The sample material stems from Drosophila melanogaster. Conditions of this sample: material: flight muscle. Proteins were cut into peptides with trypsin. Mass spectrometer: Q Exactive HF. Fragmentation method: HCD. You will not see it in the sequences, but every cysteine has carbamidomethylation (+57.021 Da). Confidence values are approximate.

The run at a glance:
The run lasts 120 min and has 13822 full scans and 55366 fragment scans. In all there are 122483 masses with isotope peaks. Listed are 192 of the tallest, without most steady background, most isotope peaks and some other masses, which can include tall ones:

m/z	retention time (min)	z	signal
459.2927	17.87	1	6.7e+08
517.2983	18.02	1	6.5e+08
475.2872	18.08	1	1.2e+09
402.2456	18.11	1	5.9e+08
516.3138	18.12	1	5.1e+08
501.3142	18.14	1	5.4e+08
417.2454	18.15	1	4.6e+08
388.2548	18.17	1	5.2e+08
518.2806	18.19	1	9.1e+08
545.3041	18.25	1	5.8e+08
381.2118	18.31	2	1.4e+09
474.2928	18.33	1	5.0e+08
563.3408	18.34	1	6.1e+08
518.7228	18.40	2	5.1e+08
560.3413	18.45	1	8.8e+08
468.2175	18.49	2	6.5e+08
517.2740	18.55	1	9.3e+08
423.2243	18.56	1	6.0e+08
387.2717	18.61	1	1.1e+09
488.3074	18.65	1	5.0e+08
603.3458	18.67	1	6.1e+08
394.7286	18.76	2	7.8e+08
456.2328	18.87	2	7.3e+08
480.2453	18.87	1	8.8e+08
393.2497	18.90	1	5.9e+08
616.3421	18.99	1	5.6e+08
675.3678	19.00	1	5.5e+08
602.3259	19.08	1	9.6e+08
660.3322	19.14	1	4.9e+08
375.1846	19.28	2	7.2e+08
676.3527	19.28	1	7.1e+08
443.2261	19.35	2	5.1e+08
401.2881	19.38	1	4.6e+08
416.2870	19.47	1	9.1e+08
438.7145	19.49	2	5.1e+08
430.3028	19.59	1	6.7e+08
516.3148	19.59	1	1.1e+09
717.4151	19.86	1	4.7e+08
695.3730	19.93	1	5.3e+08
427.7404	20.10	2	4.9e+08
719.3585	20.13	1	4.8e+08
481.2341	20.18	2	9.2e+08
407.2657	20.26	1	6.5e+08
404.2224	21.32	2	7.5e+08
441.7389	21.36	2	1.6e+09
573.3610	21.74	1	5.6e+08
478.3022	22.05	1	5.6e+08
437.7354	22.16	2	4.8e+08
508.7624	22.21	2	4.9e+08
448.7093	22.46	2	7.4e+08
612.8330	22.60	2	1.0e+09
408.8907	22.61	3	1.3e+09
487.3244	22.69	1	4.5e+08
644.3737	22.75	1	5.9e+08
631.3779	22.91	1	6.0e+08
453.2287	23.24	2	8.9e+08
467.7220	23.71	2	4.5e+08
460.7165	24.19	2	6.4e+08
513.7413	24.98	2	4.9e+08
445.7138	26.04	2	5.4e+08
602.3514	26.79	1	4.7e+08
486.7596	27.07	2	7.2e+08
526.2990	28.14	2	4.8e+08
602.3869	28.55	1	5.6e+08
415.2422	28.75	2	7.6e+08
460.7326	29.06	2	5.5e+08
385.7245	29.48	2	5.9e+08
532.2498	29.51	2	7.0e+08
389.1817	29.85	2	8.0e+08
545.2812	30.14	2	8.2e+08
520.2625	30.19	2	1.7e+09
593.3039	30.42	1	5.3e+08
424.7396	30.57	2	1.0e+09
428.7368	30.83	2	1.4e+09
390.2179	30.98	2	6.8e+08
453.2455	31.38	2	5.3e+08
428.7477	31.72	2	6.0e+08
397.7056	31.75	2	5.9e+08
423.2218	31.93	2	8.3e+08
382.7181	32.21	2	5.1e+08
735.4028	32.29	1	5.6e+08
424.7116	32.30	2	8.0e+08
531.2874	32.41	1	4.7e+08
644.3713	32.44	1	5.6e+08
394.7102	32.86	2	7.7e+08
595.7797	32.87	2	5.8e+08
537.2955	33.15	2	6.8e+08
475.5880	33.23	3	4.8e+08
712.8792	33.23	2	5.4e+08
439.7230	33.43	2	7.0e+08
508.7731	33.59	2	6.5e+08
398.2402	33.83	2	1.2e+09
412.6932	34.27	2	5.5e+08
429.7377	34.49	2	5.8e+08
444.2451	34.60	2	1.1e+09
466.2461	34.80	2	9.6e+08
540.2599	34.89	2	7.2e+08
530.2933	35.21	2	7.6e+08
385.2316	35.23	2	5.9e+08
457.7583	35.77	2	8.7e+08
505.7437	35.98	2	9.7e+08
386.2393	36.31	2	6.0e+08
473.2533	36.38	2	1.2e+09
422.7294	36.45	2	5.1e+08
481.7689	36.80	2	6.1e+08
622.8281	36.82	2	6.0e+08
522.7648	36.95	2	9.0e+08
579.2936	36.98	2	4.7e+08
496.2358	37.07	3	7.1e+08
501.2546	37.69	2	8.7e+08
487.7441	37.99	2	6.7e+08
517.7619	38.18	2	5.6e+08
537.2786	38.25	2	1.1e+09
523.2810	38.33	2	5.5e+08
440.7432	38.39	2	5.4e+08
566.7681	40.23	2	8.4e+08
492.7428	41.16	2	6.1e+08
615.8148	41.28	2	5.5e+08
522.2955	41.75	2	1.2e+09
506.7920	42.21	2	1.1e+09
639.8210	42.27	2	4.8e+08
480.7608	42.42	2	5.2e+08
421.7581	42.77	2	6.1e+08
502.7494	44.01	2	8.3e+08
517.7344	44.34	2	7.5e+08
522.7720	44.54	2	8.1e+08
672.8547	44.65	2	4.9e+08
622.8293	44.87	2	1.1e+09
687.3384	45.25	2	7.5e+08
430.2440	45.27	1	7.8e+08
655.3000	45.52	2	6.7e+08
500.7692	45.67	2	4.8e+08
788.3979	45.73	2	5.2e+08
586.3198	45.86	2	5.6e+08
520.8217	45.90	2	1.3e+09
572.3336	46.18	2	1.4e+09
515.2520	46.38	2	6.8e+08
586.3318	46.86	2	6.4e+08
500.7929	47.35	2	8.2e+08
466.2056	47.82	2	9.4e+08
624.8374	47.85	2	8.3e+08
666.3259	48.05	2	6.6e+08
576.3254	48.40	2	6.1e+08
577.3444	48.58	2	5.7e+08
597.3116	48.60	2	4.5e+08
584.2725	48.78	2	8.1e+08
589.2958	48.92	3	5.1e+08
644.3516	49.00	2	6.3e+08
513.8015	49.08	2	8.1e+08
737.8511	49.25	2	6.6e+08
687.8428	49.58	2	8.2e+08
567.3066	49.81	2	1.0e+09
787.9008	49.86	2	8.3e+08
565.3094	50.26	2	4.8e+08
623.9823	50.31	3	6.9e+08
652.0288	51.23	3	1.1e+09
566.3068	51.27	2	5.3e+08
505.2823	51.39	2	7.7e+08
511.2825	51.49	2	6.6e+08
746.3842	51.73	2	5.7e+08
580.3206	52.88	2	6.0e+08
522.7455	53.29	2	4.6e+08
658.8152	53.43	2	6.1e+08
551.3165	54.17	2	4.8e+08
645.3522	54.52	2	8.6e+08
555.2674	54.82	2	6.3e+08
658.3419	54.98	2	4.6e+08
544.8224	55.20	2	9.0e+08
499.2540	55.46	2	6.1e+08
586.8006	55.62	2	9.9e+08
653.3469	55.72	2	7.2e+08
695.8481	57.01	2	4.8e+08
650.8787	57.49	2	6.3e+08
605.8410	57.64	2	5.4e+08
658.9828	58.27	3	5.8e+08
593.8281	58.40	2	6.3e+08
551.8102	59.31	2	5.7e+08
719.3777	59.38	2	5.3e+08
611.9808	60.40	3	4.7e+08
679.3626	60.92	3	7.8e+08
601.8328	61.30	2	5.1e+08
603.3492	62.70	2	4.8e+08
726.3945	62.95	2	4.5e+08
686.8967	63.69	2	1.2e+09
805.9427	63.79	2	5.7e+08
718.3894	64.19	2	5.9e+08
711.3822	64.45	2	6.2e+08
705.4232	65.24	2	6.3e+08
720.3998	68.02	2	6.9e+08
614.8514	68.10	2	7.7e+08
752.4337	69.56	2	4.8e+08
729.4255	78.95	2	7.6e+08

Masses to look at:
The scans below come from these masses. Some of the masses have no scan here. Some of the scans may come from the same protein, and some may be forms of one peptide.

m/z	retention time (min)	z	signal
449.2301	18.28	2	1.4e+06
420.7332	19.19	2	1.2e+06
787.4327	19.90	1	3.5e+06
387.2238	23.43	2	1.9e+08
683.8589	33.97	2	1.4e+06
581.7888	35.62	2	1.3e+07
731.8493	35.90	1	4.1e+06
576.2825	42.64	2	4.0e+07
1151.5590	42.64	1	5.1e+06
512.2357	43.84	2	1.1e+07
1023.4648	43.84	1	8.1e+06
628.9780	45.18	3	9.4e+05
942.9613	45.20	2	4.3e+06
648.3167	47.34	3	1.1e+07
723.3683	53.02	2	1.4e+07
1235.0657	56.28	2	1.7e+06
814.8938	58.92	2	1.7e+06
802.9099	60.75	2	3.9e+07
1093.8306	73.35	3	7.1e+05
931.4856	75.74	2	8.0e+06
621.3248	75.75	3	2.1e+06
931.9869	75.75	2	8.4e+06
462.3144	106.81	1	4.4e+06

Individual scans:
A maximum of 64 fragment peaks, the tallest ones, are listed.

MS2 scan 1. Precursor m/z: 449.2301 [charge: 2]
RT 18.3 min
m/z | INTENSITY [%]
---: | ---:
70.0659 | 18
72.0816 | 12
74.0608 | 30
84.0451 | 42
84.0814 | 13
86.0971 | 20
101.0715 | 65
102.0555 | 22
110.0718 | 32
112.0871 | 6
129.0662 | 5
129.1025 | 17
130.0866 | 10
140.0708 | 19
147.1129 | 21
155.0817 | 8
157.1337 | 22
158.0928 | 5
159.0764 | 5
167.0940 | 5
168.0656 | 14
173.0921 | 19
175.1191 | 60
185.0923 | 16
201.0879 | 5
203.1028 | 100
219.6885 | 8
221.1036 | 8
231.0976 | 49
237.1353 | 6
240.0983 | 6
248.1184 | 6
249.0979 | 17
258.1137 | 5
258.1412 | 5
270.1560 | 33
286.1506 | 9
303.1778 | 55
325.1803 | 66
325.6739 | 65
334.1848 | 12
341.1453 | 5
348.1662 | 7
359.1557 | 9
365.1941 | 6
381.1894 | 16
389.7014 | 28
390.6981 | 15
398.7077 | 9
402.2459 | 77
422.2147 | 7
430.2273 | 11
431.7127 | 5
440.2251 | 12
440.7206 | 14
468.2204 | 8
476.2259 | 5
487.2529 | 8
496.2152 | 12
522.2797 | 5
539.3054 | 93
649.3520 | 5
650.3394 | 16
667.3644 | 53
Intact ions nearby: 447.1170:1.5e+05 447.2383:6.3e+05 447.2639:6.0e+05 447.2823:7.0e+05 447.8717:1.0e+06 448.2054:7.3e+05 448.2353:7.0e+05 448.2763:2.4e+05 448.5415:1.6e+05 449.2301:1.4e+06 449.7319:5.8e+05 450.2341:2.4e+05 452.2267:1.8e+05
Matched peaks:
- y1 +R, 175.1191
- y2 +Q, 303.1778
- y3 +V, 402.2459
- y4 +H, 539.3054
- y4^2, 270.1560
- y5 +Q, 667.3644
- y5^2, 334.1848
- y6^2 +E, 398.7077
- b2 +TE, 231.0976
- b3 +Q, 359.1557
- b4 +H, 496.2152
- y1-NH3, 158.0928
- y2-NH3, 286.1506
- y4-NH3, 522.2797
- y5-NH3, 650.3394
- y5-NH3^2, 325.6739
- y6-H2O^2, 389.7014
- b3-H2O, 341.1453
- b4-NH3^2, 240.0983
- a1, 74.0608
- a2, 203.1028
- a4, 468.2204
- parent-H2O^2, 440.2251
- parent-NH3^2, 440.7206
- HV internal, 237.1353
- QHV internal, 365.1941
- V immonium, 72.0816
- E-H2O immonium, 84.0451
- Q immonium, 101.0715
- E immonium, 102.0555
- H immonium, 110.0718
- R-NH3 immonium, 112.0871
Candidate: TEQHVQR, probability 0.99

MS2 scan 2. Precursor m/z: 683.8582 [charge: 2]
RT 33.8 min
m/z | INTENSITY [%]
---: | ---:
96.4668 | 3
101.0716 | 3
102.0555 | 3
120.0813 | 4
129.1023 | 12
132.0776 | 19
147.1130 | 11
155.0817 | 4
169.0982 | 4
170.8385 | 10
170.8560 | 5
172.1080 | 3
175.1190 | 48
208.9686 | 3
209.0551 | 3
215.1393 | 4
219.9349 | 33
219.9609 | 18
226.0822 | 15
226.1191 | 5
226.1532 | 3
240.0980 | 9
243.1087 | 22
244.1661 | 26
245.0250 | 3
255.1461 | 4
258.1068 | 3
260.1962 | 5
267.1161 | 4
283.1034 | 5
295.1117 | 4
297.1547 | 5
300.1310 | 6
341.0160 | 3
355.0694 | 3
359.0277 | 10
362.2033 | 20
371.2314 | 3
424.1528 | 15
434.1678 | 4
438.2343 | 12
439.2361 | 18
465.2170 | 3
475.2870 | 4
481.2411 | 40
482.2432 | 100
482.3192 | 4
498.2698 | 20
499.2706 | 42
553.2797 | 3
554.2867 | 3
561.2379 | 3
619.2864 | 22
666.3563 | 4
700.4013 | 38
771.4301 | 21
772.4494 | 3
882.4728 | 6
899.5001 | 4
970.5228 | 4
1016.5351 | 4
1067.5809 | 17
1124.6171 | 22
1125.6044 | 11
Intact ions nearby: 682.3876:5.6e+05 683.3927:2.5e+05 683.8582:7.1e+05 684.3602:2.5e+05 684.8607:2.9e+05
Matched peaks:
- y1 +K, 147.1130
- y3 +SQ, 362.2033
- y4 +I, 475.2870
- y6 +PQ, 700.4013
- y7 +A, 771.4301
- y8 +Q, 899.5001
- y9 +A, 970.5228
- y10 +P, 1067.5809
- y11 +G, 1124.6171
- b2 +NQ, 243.1087
- b3 +G, 300.1310
- y1-H2O, 129.1023
- y8-NH3, 882.4728
- y11-NH3^2, 554.2867
- b2-NH3, 226.0822
- b3-NH3, 283.1034
- GPA internal, 226.1191
- PAQ internal, 297.1547
- Q immonium, 101.0716
Candidate: NQGPAQAPQISQK, probability 0.99

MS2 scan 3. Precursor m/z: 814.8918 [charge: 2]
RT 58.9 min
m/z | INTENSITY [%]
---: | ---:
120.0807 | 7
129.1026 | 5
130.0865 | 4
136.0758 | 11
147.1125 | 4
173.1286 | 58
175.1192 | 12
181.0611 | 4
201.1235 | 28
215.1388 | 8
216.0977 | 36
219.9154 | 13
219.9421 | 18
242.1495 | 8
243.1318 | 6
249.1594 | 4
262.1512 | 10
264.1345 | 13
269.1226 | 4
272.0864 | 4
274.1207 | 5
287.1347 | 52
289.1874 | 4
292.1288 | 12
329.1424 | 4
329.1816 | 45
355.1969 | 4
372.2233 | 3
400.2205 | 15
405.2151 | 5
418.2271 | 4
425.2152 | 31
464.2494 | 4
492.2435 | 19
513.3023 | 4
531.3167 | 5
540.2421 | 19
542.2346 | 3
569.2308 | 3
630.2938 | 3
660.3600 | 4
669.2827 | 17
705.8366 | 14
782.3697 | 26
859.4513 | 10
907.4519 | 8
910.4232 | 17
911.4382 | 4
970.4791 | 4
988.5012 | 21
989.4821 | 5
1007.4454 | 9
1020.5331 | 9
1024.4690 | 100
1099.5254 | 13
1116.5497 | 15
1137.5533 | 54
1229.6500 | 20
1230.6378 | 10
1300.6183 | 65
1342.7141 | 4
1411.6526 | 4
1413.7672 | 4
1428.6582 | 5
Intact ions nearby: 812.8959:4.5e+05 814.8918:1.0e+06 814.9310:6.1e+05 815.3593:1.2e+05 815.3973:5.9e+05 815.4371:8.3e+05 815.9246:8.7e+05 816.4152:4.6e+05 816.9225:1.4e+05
Matched peaks:
- y1 +R, 175.1192
- y2 +S, 262.1512
- y3 +Y, 425.2152
- y4 +D, 540.2421
- y5 +E, 669.2827
- y6 +L, 782.3697
- y7 +Q, 910.4232
- y8 +N, 1024.4690
- y9 +I, 1137.5533
- y10 +Y, 1300.6183
- b2 +SL, 201.1235
- b3 +Q, 329.1816
- b4 +Y, 492.2435
- y8-NH3, 1007.4454
- y11-NH3, 1411.6526
- y11-H2O^2, 705.8366
- a2, 173.1286
- a4, 464.2494
- LE-CO internal, 215.1388
- LQ internal, 242.1495
- LE internal, 243.1318
- QY-CO internal, 264.1345
- QY internal, 292.1288
- LQY internal, 405.2151
- Y immonium, 136.0758
Candidate: SLQYINQLEDYSR, probability 0.90

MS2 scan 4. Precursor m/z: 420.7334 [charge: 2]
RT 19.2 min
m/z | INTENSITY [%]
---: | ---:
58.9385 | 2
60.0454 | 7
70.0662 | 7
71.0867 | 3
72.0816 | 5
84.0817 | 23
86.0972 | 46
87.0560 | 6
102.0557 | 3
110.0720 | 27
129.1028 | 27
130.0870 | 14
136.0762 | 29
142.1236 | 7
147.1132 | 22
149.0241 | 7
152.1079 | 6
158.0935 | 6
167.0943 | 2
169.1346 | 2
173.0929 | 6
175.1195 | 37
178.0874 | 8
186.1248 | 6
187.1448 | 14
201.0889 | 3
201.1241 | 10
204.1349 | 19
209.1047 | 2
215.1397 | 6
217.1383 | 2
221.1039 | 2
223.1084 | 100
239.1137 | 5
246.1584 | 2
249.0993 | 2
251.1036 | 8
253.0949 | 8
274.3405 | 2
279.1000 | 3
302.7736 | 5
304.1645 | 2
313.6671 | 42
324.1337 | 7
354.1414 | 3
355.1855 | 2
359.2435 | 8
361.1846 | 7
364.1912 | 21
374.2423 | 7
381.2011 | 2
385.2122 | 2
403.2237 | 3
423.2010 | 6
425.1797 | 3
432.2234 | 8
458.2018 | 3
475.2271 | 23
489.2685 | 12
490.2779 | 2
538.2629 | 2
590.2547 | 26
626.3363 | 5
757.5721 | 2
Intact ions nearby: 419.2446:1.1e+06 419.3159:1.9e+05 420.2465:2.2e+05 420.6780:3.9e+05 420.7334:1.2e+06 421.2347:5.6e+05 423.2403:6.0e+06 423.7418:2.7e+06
Matched peaks:
- y1 +K, 147.1132
- y2 +G, 204.1349
- y4 +AV, 374.2423
- y5 +D, 489.2685
- y6^2 +H, 313.6671
- y7^2 +T, 364.1912
- b2 +LT, 215.1397
- b5 +HDA, 538.2629
- y1-H2O, 129.1028
- y1-NH3, 130.0870
- y2-H2O, 186.1248
- y7-H2O^2, 355.1855
- a2, 187.1448
- HDA internal, 324.1337
- THD internal, 354.1414
- HDAV internal, 423.2010
- THDA internal, 425.1797
- V immonium, 72.0816
- K-NH3 immonium, 84.0817
- L/I immonium, 86.0972
- H immonium, 110.0720
Candidate: LTHDAVGK, probability 0.99

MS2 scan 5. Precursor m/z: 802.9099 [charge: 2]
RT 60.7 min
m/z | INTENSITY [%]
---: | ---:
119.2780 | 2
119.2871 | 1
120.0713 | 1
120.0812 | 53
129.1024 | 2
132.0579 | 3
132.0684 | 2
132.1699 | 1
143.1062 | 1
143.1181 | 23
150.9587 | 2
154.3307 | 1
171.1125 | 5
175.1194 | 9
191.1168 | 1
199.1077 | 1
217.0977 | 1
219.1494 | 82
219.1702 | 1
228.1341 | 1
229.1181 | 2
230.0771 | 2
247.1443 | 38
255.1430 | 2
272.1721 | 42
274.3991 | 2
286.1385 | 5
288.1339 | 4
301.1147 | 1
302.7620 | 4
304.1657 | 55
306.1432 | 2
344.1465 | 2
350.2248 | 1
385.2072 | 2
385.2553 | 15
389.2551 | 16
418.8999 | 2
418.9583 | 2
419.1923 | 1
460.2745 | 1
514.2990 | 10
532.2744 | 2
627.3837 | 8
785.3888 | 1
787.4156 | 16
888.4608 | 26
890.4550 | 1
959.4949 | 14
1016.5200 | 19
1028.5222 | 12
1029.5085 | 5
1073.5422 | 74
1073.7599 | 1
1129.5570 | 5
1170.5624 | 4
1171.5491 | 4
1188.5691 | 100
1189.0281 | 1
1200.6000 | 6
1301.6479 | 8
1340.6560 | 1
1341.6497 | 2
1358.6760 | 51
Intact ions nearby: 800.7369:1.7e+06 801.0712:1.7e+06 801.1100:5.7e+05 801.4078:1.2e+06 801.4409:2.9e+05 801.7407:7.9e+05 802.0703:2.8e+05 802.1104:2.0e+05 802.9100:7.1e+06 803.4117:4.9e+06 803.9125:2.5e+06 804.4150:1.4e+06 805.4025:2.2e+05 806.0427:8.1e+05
Matched peaks:
- y1 +R, 175.1194
- y2 +P, 272.1721
- y3 +I, 385.2553
- y4 +E, 514.2990
- y5 +L, 627.3837
- y6 +C, 787.4156
- y7 +T, 888.4608
- y8 +A, 959.4949
- y9 +G, 1016.5200
- y10 +G, 1073.5422
- y11 +D, 1188.5691
- y12 +I, 1301.6479
- y13 +G, 1358.6760
- b2 +FV, 247.1443
- b3 +G, 304.1657
- b5 +ID, 532.2744
- y2-NH3, 255.1430
- y11-H2O, 1170.5624
- y11-NH3, 1171.5491
- y13-H2O, 1340.6560
- y13-NH3, 1341.6497
- a2, 219.1494
- GI-CO internal, 143.1181
- GI internal, 171.1125
- ID internal, 229.1181
- DGG internal, 230.0771
- GID internal, 286.1385
- DGGA internal, 301.1147
- VGID internal, 385.2072
- F immonium, 120.0812
Candidate: FVGIDGGATCLEIPR, probability 0.99

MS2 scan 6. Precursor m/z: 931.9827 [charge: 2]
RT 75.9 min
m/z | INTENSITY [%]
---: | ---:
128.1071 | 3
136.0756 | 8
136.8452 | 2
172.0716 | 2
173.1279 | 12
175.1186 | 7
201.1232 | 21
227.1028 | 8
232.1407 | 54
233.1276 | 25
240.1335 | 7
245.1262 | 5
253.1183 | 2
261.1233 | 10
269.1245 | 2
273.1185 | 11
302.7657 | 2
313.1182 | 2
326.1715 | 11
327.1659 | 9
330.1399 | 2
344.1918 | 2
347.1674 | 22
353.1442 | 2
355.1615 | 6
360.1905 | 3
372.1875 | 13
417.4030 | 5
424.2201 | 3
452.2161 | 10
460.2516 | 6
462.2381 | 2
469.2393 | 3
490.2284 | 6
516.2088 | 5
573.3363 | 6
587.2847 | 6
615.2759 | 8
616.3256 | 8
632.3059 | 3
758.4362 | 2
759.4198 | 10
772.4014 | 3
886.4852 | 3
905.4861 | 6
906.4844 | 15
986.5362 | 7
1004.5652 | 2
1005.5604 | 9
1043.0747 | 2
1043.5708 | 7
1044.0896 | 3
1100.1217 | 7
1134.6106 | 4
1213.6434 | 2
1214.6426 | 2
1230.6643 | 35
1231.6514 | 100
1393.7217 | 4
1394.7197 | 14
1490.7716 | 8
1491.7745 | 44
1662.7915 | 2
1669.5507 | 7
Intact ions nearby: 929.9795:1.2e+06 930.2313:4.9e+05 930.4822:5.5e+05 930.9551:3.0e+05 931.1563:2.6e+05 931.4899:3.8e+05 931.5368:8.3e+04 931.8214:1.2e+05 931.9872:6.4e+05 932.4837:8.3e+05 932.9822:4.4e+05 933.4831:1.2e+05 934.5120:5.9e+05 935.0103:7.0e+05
Matched peaks:
- y1 +R, 175.1186
- y2 +G, 232.1407
- y3 +N(+0.98), 347.1674
- y4 +I, 460.2516
- y5 +L, 573.3363
- y6 +W, 759.4198
- y7 +F, 906.4844
- y8 +V, 1005.5604
- y9 +E, 1134.6106
- y10 +P, 1231.6514
- y10^2, 616.3256
- y11 +Y, 1394.7197
- y12 +P, 1491.7745
- b2 +VT, 201.1232
- b4 +GN, 372.1875
- b5 +P, 469.2393
- b6 +Y, 632.3059
- y3-NH3, 330.1399
- y10-H2O, 1213.6434
- b3-H2O, 240.1335
- b4-NH3, 355.1615
- b5-NH3, 452.2161
- b6-NH3, 615.2759
- a2, 173.1279
- a4, 344.1918
- GN internal, 172.0716
- PE internal, 227.1028
- PY-CO internal, 233.1276
- PY internal, 261.1233
- GNP internal, 269.1245
- TGN internal, 273.1185
- PEV internal, 326.1715
- PEVFWL internal, 772.4014
- Y immonium, 136.0756
- y10-H2O isotope, 1214.6426
Candidate: VTGNPYPEVFWLIN(+0.98)GR, probability 0.99

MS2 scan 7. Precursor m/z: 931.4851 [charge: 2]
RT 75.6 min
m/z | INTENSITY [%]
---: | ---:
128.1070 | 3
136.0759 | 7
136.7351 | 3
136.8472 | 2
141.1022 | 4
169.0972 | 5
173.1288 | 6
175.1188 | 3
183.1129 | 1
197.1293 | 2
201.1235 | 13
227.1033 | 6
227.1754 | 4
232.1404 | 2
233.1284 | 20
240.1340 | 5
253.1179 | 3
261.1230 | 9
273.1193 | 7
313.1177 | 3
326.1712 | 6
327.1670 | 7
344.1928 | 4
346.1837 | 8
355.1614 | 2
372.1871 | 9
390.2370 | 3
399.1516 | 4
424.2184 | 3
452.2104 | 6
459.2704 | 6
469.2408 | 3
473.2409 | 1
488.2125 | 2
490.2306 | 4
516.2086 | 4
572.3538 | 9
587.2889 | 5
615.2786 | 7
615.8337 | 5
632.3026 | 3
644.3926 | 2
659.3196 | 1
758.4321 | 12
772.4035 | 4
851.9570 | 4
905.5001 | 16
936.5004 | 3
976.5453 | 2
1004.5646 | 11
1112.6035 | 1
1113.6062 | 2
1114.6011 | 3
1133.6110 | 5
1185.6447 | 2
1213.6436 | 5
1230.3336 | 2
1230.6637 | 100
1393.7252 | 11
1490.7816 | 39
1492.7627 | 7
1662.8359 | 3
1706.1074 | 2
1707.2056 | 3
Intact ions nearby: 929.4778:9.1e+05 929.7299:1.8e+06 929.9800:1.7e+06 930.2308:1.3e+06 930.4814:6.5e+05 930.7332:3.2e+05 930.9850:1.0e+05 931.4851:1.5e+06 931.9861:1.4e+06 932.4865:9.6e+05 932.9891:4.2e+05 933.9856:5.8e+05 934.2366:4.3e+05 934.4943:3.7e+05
Compared with scan 6, the neutral mass is about 1.00 Da lighter. Shared peaks include scan 6's b2, b4, b5, b6, y1 and y2. Shifted by that mass: scan 6's y5 to 572.3538, y6 to 758.4321, y7 to 905.5001, y8 to 1004.5646, y9 to 1133.6110.
Matched peaks:
- y1 +R, 175.1188
- y2 +G, 232.1404
- y3 +N, 346.1837
- y4 +I, 459.2704
- y5 +L, 572.3538
- y6 +W, 758.4321
- y7 +F, 905.5001
- y8 +V, 1004.5646
- y9 +E, 1133.6110
- y10 +P, 1230.6637
- y10^2, 615.8337
- y11 +Y, 1393.7252
- y12 +P, 1490.7816
- b2 +VT, 201.1235
- b4 +GN, 372.1871
- b5 +P, 469.2408
- b6 +Y, 632.3026
- y10-NH3, 1213.6436
- b2-H2O, 183.1129
- b3-H2O, 240.1340
- b4-NH3, 355.1614
- b5-NH3, 452.2104
- b6-NH3, 615.2786
- a2, 173.1288
- a4, 344.1928
- PE internal, 227.1033
- LI internal, 227.1754
- PY-CO internal, 233.1284
- PY internal, 261.1230
- TGN internal, 273.1193
- PEV internal, 326.1712
- PEVF internal, 473.2409
- PEVFW internal, 659.3196
- PEVFWL internal, 772.4035
- Y immonium, 136.0759
Candidate: VTGNPYPEVFWLINGR, probability 0.99

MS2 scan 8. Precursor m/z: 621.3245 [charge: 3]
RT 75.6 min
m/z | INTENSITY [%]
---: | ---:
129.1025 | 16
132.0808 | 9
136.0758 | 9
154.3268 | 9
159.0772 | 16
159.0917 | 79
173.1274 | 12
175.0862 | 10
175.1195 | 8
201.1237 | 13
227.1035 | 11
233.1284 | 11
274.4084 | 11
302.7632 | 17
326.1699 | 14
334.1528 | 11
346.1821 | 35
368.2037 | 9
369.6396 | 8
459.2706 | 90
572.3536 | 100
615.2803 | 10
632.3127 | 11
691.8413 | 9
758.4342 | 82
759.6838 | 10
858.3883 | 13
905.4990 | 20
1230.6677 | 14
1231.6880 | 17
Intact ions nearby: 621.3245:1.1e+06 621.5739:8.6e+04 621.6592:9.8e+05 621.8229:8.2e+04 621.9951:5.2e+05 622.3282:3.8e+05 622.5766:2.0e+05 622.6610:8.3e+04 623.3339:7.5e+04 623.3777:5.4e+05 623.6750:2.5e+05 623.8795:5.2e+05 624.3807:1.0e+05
Same neutral mass as scan 7, in a different charge state and at about the same time. Recurring here: that scan's b6, y1, y3, y4, y5, y6, y7 and y10.
Matched peaks:
- y1 +R, 175.1195
- y3 +NG, 346.1821
- y4 +I, 459.2706
- y5 +L, 572.3536
- y6 +W, 758.4342
- y7 +F, 905.4990
- y10 +PEV, 1230.6677
- b2 +VT, 201.1237
- b6, 632.3127
- b8 +PE, 858.3883
- b6-NH3, 615.2803
- a2, 173.1274
- TG internal, 159.0772
- PE internal, 227.1035
- PEV internal, 326.1699
- Y immonium, 136.0758
- W immonium, 159.0917
Candidate: VTGNPYPEVFWLINGR, probability 0.99

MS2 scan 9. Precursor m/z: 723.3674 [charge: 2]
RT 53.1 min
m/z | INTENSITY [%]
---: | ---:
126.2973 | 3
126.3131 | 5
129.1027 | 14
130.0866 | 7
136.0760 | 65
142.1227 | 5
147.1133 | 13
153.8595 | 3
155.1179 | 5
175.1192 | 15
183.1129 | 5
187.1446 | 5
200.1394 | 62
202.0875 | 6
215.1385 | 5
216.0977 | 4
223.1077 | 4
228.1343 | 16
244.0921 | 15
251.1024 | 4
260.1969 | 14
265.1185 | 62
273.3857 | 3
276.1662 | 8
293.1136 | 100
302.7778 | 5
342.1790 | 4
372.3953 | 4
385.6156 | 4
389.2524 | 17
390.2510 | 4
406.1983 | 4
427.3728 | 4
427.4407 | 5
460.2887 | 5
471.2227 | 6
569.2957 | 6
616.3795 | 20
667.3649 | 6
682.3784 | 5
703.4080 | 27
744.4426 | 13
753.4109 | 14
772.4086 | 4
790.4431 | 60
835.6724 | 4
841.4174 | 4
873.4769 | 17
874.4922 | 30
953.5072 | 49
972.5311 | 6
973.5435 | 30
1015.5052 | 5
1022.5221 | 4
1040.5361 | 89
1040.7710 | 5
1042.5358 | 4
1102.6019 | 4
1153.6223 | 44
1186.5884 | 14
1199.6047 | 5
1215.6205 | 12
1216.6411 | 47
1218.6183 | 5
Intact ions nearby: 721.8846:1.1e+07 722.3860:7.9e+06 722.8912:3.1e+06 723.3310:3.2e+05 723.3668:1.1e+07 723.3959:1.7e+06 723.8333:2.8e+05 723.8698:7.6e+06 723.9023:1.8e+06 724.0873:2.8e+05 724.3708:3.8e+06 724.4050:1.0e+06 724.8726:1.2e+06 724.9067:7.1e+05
Matched peaks:
- y1 +R, 175.1192
- y3 +TL, 389.2524
- y4 +A, 460.2887
- y6 +GV, 616.3795
- y7 +S, 703.4080
- y8 +S, 790.4431
- y9 +Y, 953.5072
- y10 +S, 1040.5361
- y11 +I, 1153.6223
- b2 +YE, 293.1136
- b3 +I, 406.1983
- y10-H2O, 1022.5221
- a2, 265.1185
- TL-CO internal, 187.1446
- TL internal, 215.1385
- SY-CO internal, 223.1077
- GVA internal, 228.1343
- SY internal, 251.1024
- Y immonium, 136.0760
Candidate: YEISYSSGVATLR, probability 0.99

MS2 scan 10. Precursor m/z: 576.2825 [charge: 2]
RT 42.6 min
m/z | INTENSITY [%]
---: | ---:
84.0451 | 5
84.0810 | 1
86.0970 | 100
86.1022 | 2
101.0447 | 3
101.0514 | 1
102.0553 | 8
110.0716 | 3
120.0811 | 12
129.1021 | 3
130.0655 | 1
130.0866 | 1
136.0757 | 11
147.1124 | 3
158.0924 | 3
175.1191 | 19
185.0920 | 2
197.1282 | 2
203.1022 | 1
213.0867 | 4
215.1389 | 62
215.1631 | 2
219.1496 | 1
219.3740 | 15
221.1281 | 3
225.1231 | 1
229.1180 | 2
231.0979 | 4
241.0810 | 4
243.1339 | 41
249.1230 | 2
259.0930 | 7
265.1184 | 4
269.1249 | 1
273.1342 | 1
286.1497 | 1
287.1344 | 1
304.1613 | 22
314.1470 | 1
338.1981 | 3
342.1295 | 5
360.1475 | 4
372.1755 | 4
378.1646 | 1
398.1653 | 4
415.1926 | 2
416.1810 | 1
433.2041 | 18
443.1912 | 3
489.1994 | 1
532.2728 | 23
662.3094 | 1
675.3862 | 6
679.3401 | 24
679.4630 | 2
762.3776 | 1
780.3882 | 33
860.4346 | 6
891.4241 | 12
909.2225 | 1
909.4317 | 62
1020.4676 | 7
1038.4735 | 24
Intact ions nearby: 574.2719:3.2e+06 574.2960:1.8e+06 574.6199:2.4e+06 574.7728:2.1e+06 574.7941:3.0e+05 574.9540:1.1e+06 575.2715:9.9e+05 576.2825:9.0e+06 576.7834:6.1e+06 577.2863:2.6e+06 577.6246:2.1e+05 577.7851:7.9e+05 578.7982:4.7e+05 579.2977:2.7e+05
Matched peaks:
- y1 +R, 175.1191
- y2 +E, 304.1613
- y3 +E, 433.2041
- y4 +V, 532.2728
- y5 +F, 679.3401
- y6 +T, 780.3882
- y7 +E, 909.4317
- y8 +E, 1038.4735
- b2 +IE, 243.1339
- b3 +E, 372.1755
- y1-NH3, 158.0924
- y2-H2O, 286.1497
- y2-NH3, 287.1344
- y3-H2O, 415.1926
- y3-NH3, 416.1810
- y5-NH3, 662.3094
- y6-H2O, 762.3776
- y7-H2O, 891.4241
- y8-H2O, 1020.4676
- b2-H2O, 225.1231
- a2, 215.1389
- ET-CO internal, 203.1022
- ET-H2O internal, 213.0867
- TF-CO internal, 221.1281
- VE internal, 229.1180
- ET internal, 231.0979
- EE-H2O internal, 241.0810
- TF internal, 249.1230
- EE internal, 259.0930
- ETF internal, 378.1646
- E-H2O immonium, 84.0451
- L/I immonium, 86.0970
- E immonium, 102.0553
- F immonium, 120.0811
Candidate: IEETFVEER, probability 0.99

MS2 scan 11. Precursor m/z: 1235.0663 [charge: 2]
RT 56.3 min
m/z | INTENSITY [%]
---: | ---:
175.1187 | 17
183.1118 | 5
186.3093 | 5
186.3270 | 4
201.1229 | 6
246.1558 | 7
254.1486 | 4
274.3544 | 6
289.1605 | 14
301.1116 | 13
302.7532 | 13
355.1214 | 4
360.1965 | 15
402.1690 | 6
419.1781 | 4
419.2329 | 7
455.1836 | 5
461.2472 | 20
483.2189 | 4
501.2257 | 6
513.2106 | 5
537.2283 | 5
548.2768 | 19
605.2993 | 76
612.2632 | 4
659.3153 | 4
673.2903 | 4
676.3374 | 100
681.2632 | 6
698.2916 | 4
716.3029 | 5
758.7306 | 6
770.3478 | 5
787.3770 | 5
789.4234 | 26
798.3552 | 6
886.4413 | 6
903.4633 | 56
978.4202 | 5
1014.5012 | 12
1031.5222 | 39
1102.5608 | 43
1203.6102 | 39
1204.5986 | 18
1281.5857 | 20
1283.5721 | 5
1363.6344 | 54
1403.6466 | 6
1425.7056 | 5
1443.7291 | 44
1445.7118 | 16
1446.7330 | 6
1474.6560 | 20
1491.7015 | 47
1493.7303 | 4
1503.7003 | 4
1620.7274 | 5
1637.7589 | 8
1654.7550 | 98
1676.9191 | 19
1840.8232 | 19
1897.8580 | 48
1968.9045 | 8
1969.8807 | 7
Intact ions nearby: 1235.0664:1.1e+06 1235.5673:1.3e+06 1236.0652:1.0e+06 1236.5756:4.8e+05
Matched peaks:
- y1 +R, 175.1187
- y2 +N, 289.1605
- y3 +A, 360.1965
- y4 +T, 461.2472
- y5 +S, 548.2768
- y6 +G, 605.2993
- y7 +A, 676.3374
- y8 +I, 789.4234
- y9 +N, 903.4633
- y10 +Q, 1031.5222
- y11 +A, 1102.5608
- y12 +T, 1203.6102
- y13 +C, 1363.6344
- y14 +Q, 1491.7015
- y15 +Y, 1654.7550
- y16 +W, 1840.8232
- y17 +G, 1897.8580
- y18 +A, 1968.9045
- b2 +VT, 201.1229
- b5 +AND, 501.2257
- b9, 978.4202
- y7-NH3, 659.3153
- y9-NH3, 886.4413
- y10-NH3, 1014.5012
- y14-NH3, 1474.6560
- b2-H2O, 183.1118
- b3-H2O, 254.1486
- b5-H2O, 483.2189
- b7-NH3, 612.2632
- AND internal, 301.1116
Candidate: VTANDAGWYQCTAQNIAGSTANR, probability 0.99

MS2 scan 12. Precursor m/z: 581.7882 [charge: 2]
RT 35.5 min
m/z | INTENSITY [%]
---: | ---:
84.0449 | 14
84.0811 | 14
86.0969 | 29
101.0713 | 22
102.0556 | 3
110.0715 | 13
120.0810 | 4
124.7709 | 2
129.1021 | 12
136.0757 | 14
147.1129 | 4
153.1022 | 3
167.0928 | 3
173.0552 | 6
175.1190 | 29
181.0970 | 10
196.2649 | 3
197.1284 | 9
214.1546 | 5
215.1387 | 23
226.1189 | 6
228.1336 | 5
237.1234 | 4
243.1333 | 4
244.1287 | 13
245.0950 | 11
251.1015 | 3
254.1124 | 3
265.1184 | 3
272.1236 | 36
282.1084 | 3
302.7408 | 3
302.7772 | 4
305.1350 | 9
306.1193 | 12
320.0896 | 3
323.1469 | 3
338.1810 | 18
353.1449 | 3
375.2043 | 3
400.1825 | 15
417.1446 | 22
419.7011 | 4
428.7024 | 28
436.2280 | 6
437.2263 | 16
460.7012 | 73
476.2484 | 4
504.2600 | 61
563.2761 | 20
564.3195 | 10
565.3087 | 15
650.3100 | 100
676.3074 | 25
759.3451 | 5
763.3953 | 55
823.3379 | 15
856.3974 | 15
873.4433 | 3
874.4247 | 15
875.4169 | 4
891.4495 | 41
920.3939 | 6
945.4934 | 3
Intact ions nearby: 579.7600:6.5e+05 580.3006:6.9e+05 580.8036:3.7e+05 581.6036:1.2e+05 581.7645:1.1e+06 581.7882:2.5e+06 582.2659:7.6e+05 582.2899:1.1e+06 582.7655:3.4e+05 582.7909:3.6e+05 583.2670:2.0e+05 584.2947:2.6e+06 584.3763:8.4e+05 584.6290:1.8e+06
Matched peaks:
- y1 +R, 175.1190
- y4 +TAE, 476.2484
- y5 +S, 563.2761
- y6 +S, 650.3100
- y7 +I, 763.3953
- y8 +Q, 891.4495
- b2 +DG, 173.0552
- b3 +V, 272.1236
- b4 +Q, 400.1825
- y8-H2O, 873.4433
- y8-NH3, 874.4247
- y8-H2O^2, 437.2263
- b3-H2O, 254.1124
- a3, 244.1287
- VQ internal, 228.1336
- E-H2O immonium, 84.0449
- L/I immonium, 86.0969
- Q immonium, 101.0713
- E immonium, 102.0556
Candidate: DGVQISSTAER, probability 0.99

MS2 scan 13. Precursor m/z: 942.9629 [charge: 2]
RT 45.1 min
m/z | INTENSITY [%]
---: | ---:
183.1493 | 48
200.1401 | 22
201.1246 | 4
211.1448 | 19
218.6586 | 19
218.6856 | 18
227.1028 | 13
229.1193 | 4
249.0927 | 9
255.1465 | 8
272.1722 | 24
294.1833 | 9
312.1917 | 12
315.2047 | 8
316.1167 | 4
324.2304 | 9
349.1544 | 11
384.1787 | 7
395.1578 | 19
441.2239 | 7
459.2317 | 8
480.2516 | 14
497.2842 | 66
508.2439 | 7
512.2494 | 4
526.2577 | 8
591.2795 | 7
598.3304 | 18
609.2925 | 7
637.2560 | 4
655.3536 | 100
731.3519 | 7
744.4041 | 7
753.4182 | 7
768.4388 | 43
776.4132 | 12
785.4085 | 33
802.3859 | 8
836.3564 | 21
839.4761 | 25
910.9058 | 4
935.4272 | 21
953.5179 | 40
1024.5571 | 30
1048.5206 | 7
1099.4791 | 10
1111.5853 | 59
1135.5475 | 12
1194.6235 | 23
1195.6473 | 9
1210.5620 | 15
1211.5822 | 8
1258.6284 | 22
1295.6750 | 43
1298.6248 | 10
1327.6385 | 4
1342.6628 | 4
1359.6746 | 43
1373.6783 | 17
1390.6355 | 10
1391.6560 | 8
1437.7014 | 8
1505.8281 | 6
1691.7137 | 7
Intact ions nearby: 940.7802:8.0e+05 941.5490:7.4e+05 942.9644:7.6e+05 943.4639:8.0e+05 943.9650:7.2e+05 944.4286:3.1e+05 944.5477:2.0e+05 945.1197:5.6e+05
Matched peaks:
- y2 +PR, 272.1722
- y4 +PQ, 497.2842
- y5 +T, 598.3304
- y6 +G, 655.3536
- y7 +I, 768.4388
- y8 +A, 839.4761
- y9 +N, 953.5179
- y10 +A, 1024.5571
- y11 +S, 1111.5853
- y12 +M(+15.99), 1258.6284
- y13 +T, 1359.6746
- y15^2 +PI, 785.4085
- b3 +EGE, 316.1167
- b5 +PI, 526.2577
- y2-NH3, 255.1465
- y12-CH4SO, 1194.6235
- y13-CH4SO, 1295.6750
- b4-H2O, 395.1578
- b5-H2O, 508.2439
- b6-H2O, 609.2925
- b11-H2O, 1099.4791
- PI-CO internal, 183.1493
- PI internal, 211.1448
- EP internal, 227.1028
- TM(+15.99) internal, 249.0927
- PIT-H2O internal, 294.1833
- PIT internal, 312.1917
- PITM(+15.99) internal, 459.2317
Candidate: EGEPITM(+15.99)SANAIGTPQPR, probability 0.99

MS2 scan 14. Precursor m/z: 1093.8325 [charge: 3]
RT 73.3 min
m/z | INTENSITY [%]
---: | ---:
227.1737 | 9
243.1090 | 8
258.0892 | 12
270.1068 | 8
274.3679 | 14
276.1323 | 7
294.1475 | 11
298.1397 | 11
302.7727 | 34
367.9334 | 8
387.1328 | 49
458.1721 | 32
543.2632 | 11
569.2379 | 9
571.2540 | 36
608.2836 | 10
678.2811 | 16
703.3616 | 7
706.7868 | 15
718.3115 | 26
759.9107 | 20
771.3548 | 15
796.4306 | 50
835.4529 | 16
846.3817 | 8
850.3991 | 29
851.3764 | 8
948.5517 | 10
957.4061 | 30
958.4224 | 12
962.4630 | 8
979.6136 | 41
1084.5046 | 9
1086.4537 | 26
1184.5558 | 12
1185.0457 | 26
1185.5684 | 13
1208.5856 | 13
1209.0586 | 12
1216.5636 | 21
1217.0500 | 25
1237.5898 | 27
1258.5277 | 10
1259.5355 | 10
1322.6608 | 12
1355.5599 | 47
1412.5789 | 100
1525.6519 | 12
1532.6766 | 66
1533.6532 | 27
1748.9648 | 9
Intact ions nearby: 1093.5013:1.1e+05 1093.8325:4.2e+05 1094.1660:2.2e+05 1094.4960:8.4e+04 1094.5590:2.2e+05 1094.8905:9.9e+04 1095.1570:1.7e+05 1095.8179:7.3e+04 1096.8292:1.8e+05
Matched peaks:
- y5, 608.2836
- y6 +Y, 771.3548
- y8 +GE, 957.4061
- y9 +E, 1086.4537
- y12 +PGD, 1355.5599
- y12^2, 678.2811
- y13 +G, 1412.5789
- y13^2, 706.7868
- y14 +I, 1525.6519
- PGD internal, 270.1068
Candidate: M(+15.99)SYNEATGDVSLLINQIGPGDEGEYTCTAR at M+2, probability 0.55

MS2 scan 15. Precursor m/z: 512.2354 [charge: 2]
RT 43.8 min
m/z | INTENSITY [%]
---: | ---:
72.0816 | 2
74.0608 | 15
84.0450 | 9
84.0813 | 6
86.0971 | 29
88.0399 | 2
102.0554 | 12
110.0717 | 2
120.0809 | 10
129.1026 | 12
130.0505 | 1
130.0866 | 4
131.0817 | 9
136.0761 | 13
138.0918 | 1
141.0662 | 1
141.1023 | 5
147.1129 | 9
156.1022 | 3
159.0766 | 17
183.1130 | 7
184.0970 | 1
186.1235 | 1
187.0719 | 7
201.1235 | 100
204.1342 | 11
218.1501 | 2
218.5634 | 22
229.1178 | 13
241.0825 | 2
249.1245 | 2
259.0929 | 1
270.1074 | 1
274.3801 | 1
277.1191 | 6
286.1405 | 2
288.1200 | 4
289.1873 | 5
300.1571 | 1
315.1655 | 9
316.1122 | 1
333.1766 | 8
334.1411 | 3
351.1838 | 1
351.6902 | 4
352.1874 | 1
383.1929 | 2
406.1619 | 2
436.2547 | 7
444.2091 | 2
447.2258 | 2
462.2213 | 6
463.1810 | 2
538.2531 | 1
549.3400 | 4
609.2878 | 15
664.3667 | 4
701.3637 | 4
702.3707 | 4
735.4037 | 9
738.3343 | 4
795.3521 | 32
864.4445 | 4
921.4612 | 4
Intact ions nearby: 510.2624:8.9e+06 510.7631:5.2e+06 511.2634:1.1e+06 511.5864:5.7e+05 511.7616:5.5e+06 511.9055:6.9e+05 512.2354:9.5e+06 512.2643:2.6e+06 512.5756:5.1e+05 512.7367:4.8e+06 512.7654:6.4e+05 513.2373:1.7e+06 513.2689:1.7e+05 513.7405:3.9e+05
Matched peaks:
- y1 +K, 147.1129
- y2 +G, 204.1342
- y3 +E, 333.1766
- y4 +E, 462.2213
- y5 +F, 609.2878
- y6 +E, 738.3343
- y7 +G, 795.3521
- b2 +DL, 229.1178
- b3 +G, 286.1405
- y1-H2O, 129.1026
- y1-NH3, 130.0866
- y2-H2O, 186.1235
- y3-H2O, 315.1655
- y4-H2O, 444.2091
- a1, 88.0399
- a2, 201.1235
- GE internal, 187.0719
- EE-H2O internal, 241.0825
- EF-CO internal, 249.1245
- EE internal, 259.0929
- EF internal, 277.1191
- LGE internal, 300.1571
- EEG internal, 316.1122
- GEF internal, 334.1411
- EFE internal, 406.1619
- LGEF internal, 447.2258
- GEFE internal, 463.1810
- E-H2O immonium, 84.0450
- K-NH3 immonium, 84.0813
- L/I immonium, 86.0971
- E immonium, 102.0554
- F immonium, 120.0809
Candidate: DLGEFEEGK, probability 0.99
Probably mixed in: TGEADIFAAK (2+), giving b2 159.0766, y2 218.1501, b3 288.1200, y3 289.1873, y4 436.2547, y5 549.3400, y6 664.3667, y7 735.4037, y8 864.4445

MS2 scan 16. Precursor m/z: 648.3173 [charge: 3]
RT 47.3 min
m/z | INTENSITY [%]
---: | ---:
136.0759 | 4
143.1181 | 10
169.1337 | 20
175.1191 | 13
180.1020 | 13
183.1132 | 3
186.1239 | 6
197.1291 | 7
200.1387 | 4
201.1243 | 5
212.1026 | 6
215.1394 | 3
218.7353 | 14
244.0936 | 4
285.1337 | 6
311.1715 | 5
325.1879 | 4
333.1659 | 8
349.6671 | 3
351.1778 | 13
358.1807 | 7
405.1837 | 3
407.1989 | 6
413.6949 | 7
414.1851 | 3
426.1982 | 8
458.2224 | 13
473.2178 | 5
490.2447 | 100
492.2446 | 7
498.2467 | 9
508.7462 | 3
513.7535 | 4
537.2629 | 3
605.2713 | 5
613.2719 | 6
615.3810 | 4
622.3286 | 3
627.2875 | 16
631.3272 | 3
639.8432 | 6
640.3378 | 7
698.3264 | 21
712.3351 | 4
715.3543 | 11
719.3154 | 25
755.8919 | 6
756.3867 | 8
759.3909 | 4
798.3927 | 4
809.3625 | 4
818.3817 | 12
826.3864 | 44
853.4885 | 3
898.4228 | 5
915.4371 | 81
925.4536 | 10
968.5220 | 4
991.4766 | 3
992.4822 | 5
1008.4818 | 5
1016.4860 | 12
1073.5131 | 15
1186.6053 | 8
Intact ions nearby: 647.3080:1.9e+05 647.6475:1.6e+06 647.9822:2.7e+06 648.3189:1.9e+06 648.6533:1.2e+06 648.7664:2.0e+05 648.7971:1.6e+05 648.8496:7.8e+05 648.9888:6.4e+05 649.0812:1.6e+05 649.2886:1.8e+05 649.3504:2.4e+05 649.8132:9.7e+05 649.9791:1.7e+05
Matched peaks:
- y1 +R, 175.1191
- y4 +PSM, 490.2447
- y5 +D, 605.2713
- y6 +N, 719.3154
- y7 +V, 818.3817
- y8 +P, 915.4371
- y8^2, 458.2224
- y9 +T, 1016.4860
- y9^2, 508.7462
- b3 +NVH, 351.1778
- b4 +F, 498.2467
- b5 +E, 627.2875
- b6 +A, 698.3264
- b6^2, 349.6671
- b7 +Q, 826.3864
- b7^2, 413.6949
- b8 +V, 925.4536
- b9^2 +T, 513.7535
- y4-NH3, 473.2178
- b3-H2O, 333.1659
- b7-NH3, 809.3625
- b7-NH3^2, 405.1837
- b9-H2O, 1008.4818
- a2, 186.1239
- a7, 798.3927
- PV-CO internal, 169.1337
- VT-H2O internal, 183.1132
- PV internal, 197.1291
- VT internal, 201.1243
- HF internal, 285.1337
- PVN internal, 311.1715
- PVND internal, 426.1982
Candidate: NVHFEAQVTPVNDPSMR at M+2, probability 0.99

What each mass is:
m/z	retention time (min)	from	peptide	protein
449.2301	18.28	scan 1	TEQHVQR	sls
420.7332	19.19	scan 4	LTHDAVGK	a variant or close relative of sls
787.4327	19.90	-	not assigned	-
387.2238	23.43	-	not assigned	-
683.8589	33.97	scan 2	NQGPAQAPQISQK	sls
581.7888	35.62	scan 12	DGVQISSTAER	sls
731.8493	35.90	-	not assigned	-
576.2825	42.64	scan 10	IEETFVEER	a variant or close relative of sls
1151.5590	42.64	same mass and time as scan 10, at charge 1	IEETFVEER	a variant or close relative of sls
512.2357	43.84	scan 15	DLGEFEEGK	sls
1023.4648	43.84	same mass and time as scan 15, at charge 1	DLGEFEEGK	sls
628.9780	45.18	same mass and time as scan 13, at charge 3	EGEPITM(+15.99)SANAIGTPQPR	sls
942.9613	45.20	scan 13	EGEPITM(+15.99)SANAIGTPQPR	sls
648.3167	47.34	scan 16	NVHFEAQVTPVNDPSMR at M+2	sls
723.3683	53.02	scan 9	YEISYSSGVATLR	sls
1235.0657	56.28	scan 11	VTANDAGWYQCTAQNIAGSTANR	sls
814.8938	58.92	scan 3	SLQYINQLEDYSR	sls
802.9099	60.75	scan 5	FVGIDGGATCLEIPR	sls
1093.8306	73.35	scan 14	M(+15.99)SYNEATGDVSLLINQIGPGDEGEYTCTAR at M+2 (uncertain)	sls, if the peptide is right
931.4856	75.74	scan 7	VTGNPYPEVFWLINGR	sls
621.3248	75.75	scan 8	VTGNPYPEVFWLINGR	sls
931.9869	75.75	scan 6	VTGNPYPEVFWLIN(+0.98)GR	sls
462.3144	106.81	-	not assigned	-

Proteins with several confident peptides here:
- Scans 1, 2, 3, 4, 5, 6, 7, 8, 9, 10, 11, 12, 13, 15 and 16: 13 peptides of Titin (sls, Q9I7U4) or of its close relatives. Scan 14 may belong here too.